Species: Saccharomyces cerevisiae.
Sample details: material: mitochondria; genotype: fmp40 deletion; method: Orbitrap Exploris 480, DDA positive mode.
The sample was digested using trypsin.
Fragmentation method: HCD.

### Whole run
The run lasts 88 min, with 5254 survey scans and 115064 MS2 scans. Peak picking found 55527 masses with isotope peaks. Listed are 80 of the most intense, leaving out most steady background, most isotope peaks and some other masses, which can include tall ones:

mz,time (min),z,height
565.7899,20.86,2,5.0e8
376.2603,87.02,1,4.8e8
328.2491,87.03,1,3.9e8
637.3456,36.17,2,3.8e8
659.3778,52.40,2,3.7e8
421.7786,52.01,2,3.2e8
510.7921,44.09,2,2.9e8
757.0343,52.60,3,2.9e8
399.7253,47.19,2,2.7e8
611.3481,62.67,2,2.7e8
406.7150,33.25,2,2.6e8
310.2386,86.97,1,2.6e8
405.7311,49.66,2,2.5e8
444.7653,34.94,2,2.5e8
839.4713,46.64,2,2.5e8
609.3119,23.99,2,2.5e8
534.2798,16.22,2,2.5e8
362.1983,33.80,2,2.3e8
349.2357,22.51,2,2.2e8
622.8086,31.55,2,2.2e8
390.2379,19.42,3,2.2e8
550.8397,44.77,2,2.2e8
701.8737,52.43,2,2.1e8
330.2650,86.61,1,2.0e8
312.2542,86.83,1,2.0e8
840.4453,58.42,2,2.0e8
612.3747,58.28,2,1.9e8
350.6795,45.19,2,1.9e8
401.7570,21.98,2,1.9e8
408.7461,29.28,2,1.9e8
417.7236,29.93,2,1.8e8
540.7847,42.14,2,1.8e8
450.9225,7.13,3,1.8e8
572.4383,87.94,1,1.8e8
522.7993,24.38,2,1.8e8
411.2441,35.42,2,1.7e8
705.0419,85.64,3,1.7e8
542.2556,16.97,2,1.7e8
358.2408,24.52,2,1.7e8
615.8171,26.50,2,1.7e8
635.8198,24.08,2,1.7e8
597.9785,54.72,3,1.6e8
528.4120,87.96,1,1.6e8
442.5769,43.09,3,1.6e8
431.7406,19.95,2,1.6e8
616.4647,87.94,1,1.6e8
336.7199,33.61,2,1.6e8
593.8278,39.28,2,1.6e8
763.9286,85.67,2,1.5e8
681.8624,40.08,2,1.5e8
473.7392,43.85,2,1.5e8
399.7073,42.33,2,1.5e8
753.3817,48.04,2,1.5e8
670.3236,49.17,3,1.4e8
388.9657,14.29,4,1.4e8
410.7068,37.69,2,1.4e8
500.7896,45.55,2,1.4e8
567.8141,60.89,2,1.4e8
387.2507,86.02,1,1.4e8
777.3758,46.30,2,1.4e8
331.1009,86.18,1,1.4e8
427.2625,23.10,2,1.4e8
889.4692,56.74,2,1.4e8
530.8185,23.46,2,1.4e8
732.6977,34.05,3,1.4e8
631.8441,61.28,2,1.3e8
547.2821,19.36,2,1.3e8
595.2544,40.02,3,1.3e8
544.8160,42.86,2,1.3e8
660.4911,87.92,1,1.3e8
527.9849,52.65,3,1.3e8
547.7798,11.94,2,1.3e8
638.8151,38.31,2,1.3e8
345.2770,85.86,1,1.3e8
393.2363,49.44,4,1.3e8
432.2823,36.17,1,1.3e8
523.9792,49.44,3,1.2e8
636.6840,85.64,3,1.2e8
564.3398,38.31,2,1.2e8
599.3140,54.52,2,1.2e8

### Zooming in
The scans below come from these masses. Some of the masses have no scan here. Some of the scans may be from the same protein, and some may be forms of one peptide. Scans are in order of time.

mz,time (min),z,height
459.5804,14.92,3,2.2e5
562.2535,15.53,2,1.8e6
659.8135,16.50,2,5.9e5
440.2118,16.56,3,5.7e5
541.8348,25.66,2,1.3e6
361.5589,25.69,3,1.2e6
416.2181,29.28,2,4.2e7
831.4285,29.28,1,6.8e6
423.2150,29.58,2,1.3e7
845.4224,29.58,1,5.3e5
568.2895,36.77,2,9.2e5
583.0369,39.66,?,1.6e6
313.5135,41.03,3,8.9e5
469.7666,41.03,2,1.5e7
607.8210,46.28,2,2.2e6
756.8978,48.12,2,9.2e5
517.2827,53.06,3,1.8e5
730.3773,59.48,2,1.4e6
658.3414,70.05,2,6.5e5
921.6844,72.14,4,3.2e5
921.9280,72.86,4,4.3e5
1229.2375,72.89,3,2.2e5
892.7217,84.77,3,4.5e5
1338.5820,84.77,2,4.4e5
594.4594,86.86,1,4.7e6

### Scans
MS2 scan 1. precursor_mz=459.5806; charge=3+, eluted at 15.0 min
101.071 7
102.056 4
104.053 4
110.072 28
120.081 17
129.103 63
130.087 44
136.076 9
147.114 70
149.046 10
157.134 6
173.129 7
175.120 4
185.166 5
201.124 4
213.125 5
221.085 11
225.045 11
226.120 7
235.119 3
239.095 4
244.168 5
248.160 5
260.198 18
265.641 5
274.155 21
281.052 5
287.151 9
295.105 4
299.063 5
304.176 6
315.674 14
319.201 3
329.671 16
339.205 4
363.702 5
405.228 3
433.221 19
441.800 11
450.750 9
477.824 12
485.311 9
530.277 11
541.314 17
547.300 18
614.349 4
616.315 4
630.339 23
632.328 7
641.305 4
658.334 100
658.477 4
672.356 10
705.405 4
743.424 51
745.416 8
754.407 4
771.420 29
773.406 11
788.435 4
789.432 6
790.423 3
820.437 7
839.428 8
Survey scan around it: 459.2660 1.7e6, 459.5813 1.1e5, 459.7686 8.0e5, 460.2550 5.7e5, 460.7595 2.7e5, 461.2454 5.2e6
Assigned peaks: 101.071 -> Imm-Q, 102.056 -> Imm-E, 129.103 -> y1-H2O+, 130.087 -> y1-NH3+, 147.114 -> y1+, 248.160 -> y2+, 265.641 -> b5++, 329.671 -> b6++, 530.277 -> b5+, 630.339 -> a6+, 641.305 -> b6-NH3+, 658.334 -> b6+, 743.424 -> a7+, 771.420 -> b7+
Interpretation: TGKWGQLVEETK as its M+1 isotope (prob. 55%)
Protein: Uncharacterized protein YOR015W (YOR015W, Q12169), if the peptide is right

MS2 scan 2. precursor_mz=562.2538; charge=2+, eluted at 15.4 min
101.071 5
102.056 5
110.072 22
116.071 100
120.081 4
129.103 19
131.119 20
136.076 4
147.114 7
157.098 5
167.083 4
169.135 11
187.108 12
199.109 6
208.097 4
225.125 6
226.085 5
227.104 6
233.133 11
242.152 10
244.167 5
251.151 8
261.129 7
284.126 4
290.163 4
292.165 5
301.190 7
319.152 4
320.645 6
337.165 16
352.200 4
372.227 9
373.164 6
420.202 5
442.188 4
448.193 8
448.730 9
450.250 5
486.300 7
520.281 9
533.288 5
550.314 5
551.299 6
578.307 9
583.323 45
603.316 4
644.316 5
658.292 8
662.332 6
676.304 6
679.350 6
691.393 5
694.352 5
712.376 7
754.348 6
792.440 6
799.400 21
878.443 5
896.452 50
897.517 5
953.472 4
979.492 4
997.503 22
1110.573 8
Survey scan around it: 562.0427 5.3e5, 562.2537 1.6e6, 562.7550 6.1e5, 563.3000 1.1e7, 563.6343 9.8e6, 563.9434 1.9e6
Assigned peaks: 116.071 -> y1+, 187.108 -> y2+, 233.133 -> a2+, 261.129 -> b2+, 658.292 -> b7-H2O+, 676.304 -> b7+
Interpretation: M[+15.9949]ISGPSSSSSAP (prob. 90%)
Protein: Holocytochrome-c synthase (CYC3, P06182)

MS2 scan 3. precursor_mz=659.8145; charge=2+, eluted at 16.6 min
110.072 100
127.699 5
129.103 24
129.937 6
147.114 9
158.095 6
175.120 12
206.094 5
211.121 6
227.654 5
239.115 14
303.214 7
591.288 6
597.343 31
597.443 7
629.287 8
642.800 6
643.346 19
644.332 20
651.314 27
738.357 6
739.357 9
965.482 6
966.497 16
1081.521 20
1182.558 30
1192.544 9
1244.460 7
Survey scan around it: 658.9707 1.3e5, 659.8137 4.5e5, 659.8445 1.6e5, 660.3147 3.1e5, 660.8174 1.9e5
Assigned peaks: 110.072 -> Imm-H, 158.095 -> y1-NH3+, 175.120 -> y1+, 211.121 -> a2+, 239.115 -> b2+, 591.288 -> y5+, 738.357 -> y6+, 965.482 -> y8+
Interpretation: HTDNLFNSQSR (prob. 99%)
Protein: Uncharacterized protein YDL183C (YDL183C, P48569)

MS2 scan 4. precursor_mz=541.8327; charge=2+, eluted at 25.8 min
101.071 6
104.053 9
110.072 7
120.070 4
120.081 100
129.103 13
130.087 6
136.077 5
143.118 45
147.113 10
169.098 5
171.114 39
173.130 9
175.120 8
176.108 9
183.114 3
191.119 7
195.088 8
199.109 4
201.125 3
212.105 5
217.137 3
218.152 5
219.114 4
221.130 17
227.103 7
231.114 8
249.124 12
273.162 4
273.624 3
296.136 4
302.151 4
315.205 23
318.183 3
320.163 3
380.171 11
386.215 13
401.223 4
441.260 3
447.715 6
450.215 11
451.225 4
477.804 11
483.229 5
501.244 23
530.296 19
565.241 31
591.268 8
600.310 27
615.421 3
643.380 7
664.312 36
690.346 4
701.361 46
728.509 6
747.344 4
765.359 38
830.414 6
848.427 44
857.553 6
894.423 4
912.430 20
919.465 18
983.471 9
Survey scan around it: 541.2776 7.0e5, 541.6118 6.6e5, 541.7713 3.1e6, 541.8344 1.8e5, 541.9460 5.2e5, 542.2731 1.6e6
Assigned peaks: 101.071 -> a2+, 129.103 -> y1-H2O+, 130.087 -> y1-NH3+, 147.113 -> y1+, 477.804 -> y8++, 615.421 -> y5+, 728.509 -> y6+, 857.553 -> y7+
Interpretation: GAPELLLNKK (prob. 90%)
Protein: Uncharacterized protein YDL183C (YDL183C, P48569)

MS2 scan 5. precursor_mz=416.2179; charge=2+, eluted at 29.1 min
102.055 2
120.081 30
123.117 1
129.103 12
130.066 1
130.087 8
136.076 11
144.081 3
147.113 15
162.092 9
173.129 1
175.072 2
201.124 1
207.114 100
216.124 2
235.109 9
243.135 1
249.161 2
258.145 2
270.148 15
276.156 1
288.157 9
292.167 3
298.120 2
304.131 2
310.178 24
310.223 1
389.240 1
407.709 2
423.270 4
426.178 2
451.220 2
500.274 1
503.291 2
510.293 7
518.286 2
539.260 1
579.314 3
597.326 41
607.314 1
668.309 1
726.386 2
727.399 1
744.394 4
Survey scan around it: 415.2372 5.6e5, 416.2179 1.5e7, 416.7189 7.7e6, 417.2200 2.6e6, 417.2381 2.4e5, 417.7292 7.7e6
Assigned peaks: 120.081 -> Imm-F, 129.103 -> y1-H2O+, 130.087 -> y1-NH3+, 136.076 -> Imm-Y, 147.113 -> y1+, 173.129 -> SL-CO internal, 175.072 -> SS internal, 201.124 -> SL internal, 207.114 -> a2+, 235.109 -> b2+, 270.148 -> SSL-H2O internal, 288.157 -> SSL internal, 292.167 -> y2-H2O+, 304.131 -> b3-H2O+, 310.178 -> y2+, 451.220 -> SSLY internal, 510.293 -> y4+, 579.314 -> y5-H2O+, 597.326 -> y5+, 726.386 -> y6-H2O+, 744.394 -> y6+
Interpretation: SFSSLYK (prob. 90%); alternatively SFSSIYK (prob. 10%)
Protein: Cytochrome b-c1 complex subunit 9, mitochondrial (QCR9, P22289) (or a close relative)

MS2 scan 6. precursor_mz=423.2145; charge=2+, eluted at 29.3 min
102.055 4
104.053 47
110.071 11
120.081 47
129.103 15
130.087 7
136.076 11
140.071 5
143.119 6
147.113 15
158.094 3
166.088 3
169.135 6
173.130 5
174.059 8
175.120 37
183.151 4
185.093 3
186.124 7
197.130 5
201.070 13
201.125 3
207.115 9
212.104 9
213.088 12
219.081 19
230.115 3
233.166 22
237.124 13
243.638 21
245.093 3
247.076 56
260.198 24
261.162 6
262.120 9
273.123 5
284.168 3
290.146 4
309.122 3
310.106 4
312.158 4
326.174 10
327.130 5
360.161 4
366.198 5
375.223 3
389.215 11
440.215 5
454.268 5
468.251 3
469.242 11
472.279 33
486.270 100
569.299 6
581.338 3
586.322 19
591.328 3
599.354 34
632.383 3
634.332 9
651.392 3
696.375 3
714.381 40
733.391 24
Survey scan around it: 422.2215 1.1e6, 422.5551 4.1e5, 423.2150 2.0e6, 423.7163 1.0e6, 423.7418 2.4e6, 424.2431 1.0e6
Assigned peaks: 104.053 -> Imm-M, 158.094 -> y1-NH3+, 169.135 -> PV-CO internal, 175.120 -> y1+, 197.130 -> PV internal, 219.081 -> a2+, 243.638 -> y4++, 247.076 -> b2+, 273.123 -> y2-NH3+, 290.146 -> y2+, 312.158 -> PVD internal, 326.174 -> DLP internal, 360.161 -> b3+, 389.215 -> y3+, 469.242 -> y4-NH3+, 486.270 -> y4+, 581.338 -> y5-H2O+, 599.354 -> y5+, 696.375 -> y6-H2O+, 714.381 -> y6+
Interpretation: MDLPVDR (prob. 99%)
Protein: Holocytochrome-c synthase (CYC3, P06182)

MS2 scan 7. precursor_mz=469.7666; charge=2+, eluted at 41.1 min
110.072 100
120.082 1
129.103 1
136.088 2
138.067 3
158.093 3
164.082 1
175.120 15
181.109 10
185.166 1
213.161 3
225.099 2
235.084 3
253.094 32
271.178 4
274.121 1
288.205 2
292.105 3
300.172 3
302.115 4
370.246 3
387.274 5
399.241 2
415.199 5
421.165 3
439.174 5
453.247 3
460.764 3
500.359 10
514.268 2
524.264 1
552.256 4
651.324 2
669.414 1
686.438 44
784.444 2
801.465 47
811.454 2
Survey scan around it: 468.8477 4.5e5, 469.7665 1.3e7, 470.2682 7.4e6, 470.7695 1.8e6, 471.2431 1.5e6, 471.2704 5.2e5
Assigned peaks: 110.072 -> Imm-H, 158.093 -> y1-NH3+, 175.120 -> y1+, 185.166 -> IV-CO internal, 213.161 -> IV internal, 225.099 -> a2+, 235.084 -> b2-H2O+, 253.094 -> b2+, 271.178 -> y2-NH3+, 274.121 -> DW-CO internal, 288.205 -> y2+, 300.172 -> WI internal, 302.115 -> DW internal, 370.246 -> y3-NH3+, 387.274 -> y3+, 399.241 -> WIV internal, 415.199 -> DWI internal, 421.165 -> b3-H2O+, 439.174 -> b3+, 460.764 -> p-H2O++, 500.359 -> y4+, 514.268 -> DWIV internal, 524.264 -> a4+, 552.256 -> b4+, 651.324 -> b5+, 669.414 -> y5-NH3+, 686.438 -> y5+, 784.444 -> y6-NH3+, 801.465 -> y6+
Interpretation: HDWIVLR (prob. 99%)
Protein: Holocytochrome-c synthase (CYC3, P06182)

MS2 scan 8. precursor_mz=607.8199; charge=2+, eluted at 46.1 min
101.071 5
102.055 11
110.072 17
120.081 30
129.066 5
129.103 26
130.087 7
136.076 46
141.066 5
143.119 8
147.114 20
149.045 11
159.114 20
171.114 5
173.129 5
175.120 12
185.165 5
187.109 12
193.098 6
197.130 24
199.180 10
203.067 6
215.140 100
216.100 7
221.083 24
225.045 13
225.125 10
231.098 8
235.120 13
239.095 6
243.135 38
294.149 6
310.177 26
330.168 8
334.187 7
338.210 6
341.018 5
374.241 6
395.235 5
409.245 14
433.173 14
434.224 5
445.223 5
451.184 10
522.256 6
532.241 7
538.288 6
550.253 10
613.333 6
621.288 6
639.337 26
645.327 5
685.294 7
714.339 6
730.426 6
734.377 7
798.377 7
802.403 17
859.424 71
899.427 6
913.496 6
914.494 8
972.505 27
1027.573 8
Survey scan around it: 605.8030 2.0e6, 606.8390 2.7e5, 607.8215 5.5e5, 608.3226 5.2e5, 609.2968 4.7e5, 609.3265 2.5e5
Assigned peaks: 102.055 -> a1+, 129.103 -> y1-H2O+, 130.087 -> y1-NH3+, 136.076 -> Imm-Y, 143.119 -> LG-CO internal, 147.114 -> y1+, 171.114 -> LG internal, 215.140 -> a2+, 225.125 -> b2-H2O+, 231.098 -> TE internal, 243.135 -> b2+, 310.177 -> y2+, 330.168 -> TEV internal, 338.210 -> b3-H2O+, 395.235 -> b4-H2O+, 409.245 -> y3+, 451.184 -> GYTE internal, 538.288 -> y4+, 639.337 -> y5+, 802.403 -> y6+, 859.424 -> y7+, 972.505 -> y8+
Interpretation: ELLGYTEVYK (prob. 99%)
Protein: Uncharacterized protein YDL183C (YDL183C, P48569)

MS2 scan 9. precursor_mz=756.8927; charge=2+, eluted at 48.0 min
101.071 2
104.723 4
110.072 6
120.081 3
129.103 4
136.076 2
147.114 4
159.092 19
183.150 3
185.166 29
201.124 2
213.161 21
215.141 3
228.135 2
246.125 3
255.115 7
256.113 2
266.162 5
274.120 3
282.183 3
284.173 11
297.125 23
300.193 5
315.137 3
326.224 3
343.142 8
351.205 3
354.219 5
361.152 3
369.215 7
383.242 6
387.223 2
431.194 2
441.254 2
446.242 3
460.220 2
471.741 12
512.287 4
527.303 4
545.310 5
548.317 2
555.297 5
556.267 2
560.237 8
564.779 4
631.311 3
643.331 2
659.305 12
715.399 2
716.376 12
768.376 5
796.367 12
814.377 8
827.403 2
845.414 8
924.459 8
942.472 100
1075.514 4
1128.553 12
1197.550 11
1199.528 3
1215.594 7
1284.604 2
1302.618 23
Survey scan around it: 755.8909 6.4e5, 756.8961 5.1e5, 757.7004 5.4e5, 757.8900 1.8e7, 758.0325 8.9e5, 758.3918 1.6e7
Assigned peaks: none
Interpretation: no reliable match

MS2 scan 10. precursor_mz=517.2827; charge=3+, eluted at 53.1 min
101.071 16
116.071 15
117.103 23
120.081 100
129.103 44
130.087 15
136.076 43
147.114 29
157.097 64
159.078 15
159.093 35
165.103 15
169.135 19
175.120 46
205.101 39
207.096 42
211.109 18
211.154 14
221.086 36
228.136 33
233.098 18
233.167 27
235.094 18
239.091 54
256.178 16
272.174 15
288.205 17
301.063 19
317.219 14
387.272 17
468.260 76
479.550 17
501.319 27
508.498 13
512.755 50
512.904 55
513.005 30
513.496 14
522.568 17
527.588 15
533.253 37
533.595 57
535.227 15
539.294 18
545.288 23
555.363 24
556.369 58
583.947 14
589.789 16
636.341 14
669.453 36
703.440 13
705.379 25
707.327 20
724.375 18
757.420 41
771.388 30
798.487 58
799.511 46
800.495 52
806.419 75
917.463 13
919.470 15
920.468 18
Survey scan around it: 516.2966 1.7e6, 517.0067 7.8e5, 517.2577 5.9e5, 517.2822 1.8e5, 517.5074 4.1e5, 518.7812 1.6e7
Assigned peaks: none
Interpretation: unidentified

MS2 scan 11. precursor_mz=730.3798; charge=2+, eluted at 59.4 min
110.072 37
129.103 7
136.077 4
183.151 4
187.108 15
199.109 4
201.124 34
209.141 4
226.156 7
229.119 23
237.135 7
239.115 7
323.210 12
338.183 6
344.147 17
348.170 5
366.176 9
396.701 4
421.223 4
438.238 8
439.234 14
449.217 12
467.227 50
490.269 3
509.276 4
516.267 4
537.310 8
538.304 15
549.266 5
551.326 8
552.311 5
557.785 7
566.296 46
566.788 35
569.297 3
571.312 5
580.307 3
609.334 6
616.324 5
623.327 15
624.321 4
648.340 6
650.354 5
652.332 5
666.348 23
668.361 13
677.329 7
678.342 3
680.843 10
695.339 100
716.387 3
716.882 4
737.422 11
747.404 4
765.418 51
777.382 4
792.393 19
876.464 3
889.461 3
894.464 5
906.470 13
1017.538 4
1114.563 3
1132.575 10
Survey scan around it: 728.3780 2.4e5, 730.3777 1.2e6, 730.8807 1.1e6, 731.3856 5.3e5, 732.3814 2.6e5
Assigned peaks: 110.072 -> Imm-H, 129.103 -> y1-H2O+, 136.077 -> Imm-Y, 187.108 -> a2+, 338.183 -> IHS internal, 467.227 -> EIHS internal, 557.785 -> y9-H2O++, 566.788 -> y9++, 623.327 -> y10++, 648.340 -> y5-H2O+, 666.348 -> y5+, 680.843 -> y11++, 1114.563 -> y9-H2O+, 1132.575 -> y9+
Interpretation: VDLEIHSLYDQK (prob. 85%)
Protein: Uncharacterized protein YEL025C (YEL025C, P39991)

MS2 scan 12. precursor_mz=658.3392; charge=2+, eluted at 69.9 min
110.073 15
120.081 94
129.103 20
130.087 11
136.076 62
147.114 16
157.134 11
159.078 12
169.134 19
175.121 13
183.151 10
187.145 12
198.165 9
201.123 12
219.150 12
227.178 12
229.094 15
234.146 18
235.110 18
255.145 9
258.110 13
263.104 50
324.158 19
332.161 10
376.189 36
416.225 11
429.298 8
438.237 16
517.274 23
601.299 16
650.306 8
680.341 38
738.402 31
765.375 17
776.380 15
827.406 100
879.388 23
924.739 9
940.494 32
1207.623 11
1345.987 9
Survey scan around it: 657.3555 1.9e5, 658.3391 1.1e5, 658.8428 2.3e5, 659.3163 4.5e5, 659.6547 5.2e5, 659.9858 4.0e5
Assigned peaks: 120.081 -> Imm-F, 136.076 -> Imm-Y, 159.078 -> TG internal, 175.121 -> y1+, 227.178 -> LI internal, 235.110 -> a2+, 255.145 -> y2-NH3+, 263.104 -> b2+, 332.161 -> y6-NH3++, 376.189 -> b3+, 416.225 -> y4+, 517.274 -> y5+, 680.341 -> y6+, 827.406 -> y7+, 940.494 -> y8+
Interpretation: FDLIFYTGSPR (prob. 99%)
Protein: Fatty aldehyde dehydrogenase HFD1 (HFD1, Q04458)

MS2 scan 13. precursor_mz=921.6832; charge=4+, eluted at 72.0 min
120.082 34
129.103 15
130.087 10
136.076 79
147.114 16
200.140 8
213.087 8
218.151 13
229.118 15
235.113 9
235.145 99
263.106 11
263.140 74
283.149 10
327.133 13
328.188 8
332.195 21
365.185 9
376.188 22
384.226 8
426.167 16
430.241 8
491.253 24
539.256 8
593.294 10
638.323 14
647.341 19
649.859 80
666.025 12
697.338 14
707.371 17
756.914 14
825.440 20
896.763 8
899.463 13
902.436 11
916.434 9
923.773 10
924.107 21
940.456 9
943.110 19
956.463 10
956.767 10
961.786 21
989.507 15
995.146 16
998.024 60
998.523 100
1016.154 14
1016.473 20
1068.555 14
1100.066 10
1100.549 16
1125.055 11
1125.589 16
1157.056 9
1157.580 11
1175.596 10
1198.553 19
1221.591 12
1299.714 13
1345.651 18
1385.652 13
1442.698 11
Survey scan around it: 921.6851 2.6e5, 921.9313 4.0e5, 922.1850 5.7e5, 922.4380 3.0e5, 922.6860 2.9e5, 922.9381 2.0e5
Assigned peaks: 120.082 -> Imm-F, 129.103 -> y1-H2O+, 130.087 -> y1-NH3+, 136.076 -> Imm-Y, 147.114 -> y1+, 200.140 -> y2-H2O+, 213.087 -> PD internal, 218.151 -> y2+, 229.118 -> LD internal, 235.145 -> a2+, 263.106 -> DF internal, 263.140 -> b2+, 327.133 -> GGPD internal, 328.188 -> VLD internal, 332.195 -> y3+, 376.188 -> LDF internal, 426.167 -> DFY internal, 491.253 -> b4+, 539.256 -> LDFY internal, 638.323 -> b5+, 647.341 -> y6+, 649.859 -> y12++, 697.338 -> PTFHVD internal, 707.371 -> y13++, 756.914 -> y14++, 825.440 -> y15++, 923.773 -> y25+++, 924.107 -> y25+++ isotope, 961.786 -> y27+++, 989.507 -> y18-NH3++, 998.024 -> y18++, 998.523 -> y18++ isotope, 1221.591 -> y22++
Interpretation: YVLDFYGGPDDENGM[+15.9949]PTFHVDVRPALDSLDNAK (prob. 99%)
Protein: Holocytochrome-c synthase (CYC3, P06182)

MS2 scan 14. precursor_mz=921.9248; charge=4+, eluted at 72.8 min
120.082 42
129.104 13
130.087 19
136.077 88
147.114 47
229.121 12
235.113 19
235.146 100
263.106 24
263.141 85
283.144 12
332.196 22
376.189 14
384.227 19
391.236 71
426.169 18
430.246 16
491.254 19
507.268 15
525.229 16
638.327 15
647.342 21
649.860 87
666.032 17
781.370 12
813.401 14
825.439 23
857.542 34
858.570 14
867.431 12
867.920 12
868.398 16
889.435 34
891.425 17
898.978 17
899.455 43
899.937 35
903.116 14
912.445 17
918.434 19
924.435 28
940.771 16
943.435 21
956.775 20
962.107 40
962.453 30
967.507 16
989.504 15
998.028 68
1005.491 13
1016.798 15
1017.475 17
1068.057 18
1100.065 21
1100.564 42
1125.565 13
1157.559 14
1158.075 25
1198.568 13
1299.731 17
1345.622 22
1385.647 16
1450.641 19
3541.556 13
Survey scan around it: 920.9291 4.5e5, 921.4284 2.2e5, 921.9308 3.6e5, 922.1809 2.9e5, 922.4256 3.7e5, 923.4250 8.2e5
Compared with scan 13, this peptide measures about 0.97 Da heavier. Recurring here: that scan's b4+, b5+, y1+, y3+, y6+, y12++, y15++ and y18++. Shifted by that mass, divided by the ion's charge: that scan's y27+++ to 962.107.
Assigned peaks: 120.082 -> Imm-F, 129.104 -> y1-H2O+, 130.087 -> y1-NH3+, 136.077 -> Imm-Y, 147.114 -> y1+, 229.121 -> LD internal, 235.146 -> a2+, 263.106 -> DF internal, 263.141 -> b2+, 332.196 -> y3+, 376.189 -> LDF internal, 426.169 -> DFY internal, 491.254 -> b4+, 638.327 -> b5+, 647.342 -> y6+, 649.860 -> y12++, 825.439 -> y15++, 898.978 -> y16++, 962.107 -> y27+++, 989.504 -> y18-NH3++, 998.028 -> y18++, 1068.057 -> y20-CH4SO++, 1100.065 -> y20++, 1100.564 -> y20++ isotope, 1125.565 -> y21-CH4SO++, 1157.559 -> y21++, 1385.647 -> y25++
Interpretation: YVLDFYGGPDDEN[+0.9840]GM[+15.9949]PTFHVDVRPALDSLDNAK (prob. 85%)
Protein: Holocytochrome-c synthase (CYC3, P06182)

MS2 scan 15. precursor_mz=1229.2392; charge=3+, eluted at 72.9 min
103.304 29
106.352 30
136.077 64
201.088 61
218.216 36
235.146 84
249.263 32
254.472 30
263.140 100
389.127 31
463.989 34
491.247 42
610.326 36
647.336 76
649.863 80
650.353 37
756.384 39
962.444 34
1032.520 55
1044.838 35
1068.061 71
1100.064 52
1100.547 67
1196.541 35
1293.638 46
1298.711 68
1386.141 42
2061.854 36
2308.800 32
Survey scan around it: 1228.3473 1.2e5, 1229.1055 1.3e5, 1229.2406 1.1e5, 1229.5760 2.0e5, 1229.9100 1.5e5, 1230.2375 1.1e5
Assigned peaks: 136.077 -> Imm-Y, 235.146 -> a2+, 263.140 -> b2+, 491.247 -> b4+, 647.336 -> y6+, 649.863 -> y12++, 1100.064 -> y20++, 1298.711 -> y12+
Interpretation: YVLDFYGGPDDEN[+0.9840]GM[+15.9949]PTFHVDVRPALDSLDNAK as its M+1 isotope (prob. 60%)
Protein: Holocytochrome-c synthase (CYC3, P06182), if the peptide is right

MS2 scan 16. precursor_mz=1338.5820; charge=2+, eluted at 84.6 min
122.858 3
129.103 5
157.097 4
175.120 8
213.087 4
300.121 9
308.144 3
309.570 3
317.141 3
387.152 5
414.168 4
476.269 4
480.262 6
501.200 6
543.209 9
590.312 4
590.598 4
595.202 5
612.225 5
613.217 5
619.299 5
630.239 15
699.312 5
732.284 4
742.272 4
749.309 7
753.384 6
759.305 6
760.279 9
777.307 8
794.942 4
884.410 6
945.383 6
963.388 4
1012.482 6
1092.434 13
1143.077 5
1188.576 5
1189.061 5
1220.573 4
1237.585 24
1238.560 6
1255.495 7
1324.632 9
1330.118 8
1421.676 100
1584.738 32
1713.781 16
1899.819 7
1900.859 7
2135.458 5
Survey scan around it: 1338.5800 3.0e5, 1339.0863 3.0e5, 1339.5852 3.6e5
Assigned peaks: 157.097 -> a2+, 175.120 -> y1+, 213.087 -> PD internal, 300.121 -> b3+, 387.152 -> b4+, 476.269 -> y4+, 501.200 -> b5+, 543.209 -> PDSNE internal, 590.312 -> y5+, 612.225 -> b6-H2O+, 613.217 -> b6-NH3+, 630.239 -> b6+, 749.309 -> a7+, 753.384 -> y6+, 759.305 -> b7-H2O+, 760.279 -> b7-NH3+, 777.307 -> b7+, 884.410 -> y7+, 945.383 -> b8-H2O+, 963.388 -> b8+, 1012.482 -> y8+, 1092.434 -> b9+, 1220.573 -> y10-NH3+, 1237.585 -> y10+, 1255.495 -> b10+, 1324.632 -> y11+, 1421.676 -> y12+, 1584.738 -> y13+, 1713.781 -> y14+
Interpretation: SPDSNEFWEYPSPQQMYNAMVR (prob. 99%)
Protein: Holocytochrome-c synthase (CYC3, P06182)

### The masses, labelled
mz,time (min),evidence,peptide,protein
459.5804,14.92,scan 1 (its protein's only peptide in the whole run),TGKWGQLVEETK as its M+1 isotope (uncertain),"YOR015W, if the peptide is right (rests on one peptide)"
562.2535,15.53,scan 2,M[+15.9949]ISGPSSSSSAP,CYC3
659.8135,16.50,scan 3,HTDNLFNSQSR,YDL183C
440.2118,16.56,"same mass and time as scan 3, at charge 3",HTDNLFNSQSR,YDL183C
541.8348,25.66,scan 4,GAPELLLNKK,YDL183C
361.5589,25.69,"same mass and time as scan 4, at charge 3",GAPELLLNKK,YDL183C
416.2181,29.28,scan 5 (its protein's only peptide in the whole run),SFSSLYK,QCR9 (or a close relative) (rests on one peptide)
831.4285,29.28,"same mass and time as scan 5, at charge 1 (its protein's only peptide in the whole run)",SFSSLYK,QCR9 (or a close relative) (rests on one peptide)
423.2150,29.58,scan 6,MDLPVDR,CYC3
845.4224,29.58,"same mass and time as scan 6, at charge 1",MDLPVDR,CYC3
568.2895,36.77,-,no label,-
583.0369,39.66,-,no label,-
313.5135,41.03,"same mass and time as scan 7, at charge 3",HDWIVLR,CYC3
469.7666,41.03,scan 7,HDWIVLR,CYC3
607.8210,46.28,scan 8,ELLGYTEVYK,YDL183C
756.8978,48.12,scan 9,no label,-
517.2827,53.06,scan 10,no label,-
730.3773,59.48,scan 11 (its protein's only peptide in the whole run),VDLEIHSLYDQK,YEL025C (rests on one peptide)
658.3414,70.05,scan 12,FDLIFYTGSPR,HFD1
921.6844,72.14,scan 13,YVLDFYGGPDDENGM[+15.9949]PTFHVDVRPALDSLDNAK,CYC3
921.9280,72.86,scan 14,YVLDFYGGPDDEN[+0.9840]GM[+15.9949]PTFHVDVRPALDSLDNAK,CYC3
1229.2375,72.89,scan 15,YVLDFYGGPDDEN[+0.9840]GM[+15.9949]PTFHVDVRPALDSLDNAK as its M+1 isotope (uncertain),"CYC3, if the peptide is right"
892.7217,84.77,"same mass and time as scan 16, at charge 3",SPDSNEFWEYPSPQQMYNAMVR,CYC3
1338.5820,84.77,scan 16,SPDSNEFWEYPSPQQMYNAMVR,CYC3
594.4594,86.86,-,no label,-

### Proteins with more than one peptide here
- Scans 2, 6, 7, 13, 14 and 16: 5 peptides of Holocytochrome-c synthase (CYC3, P06182). These scans cover residues 71-77, 85-106, 193-199, 216-248 and 258-269 of its 269 residues. Scan 15 may belong here too.
- Scans 3, 4 and 8: 3 peptides of Uncharacterized protein YDL183C (YDL183C, P48569). These scans cover residues 60-70, 252-261 and 277-286 of its 320 residues.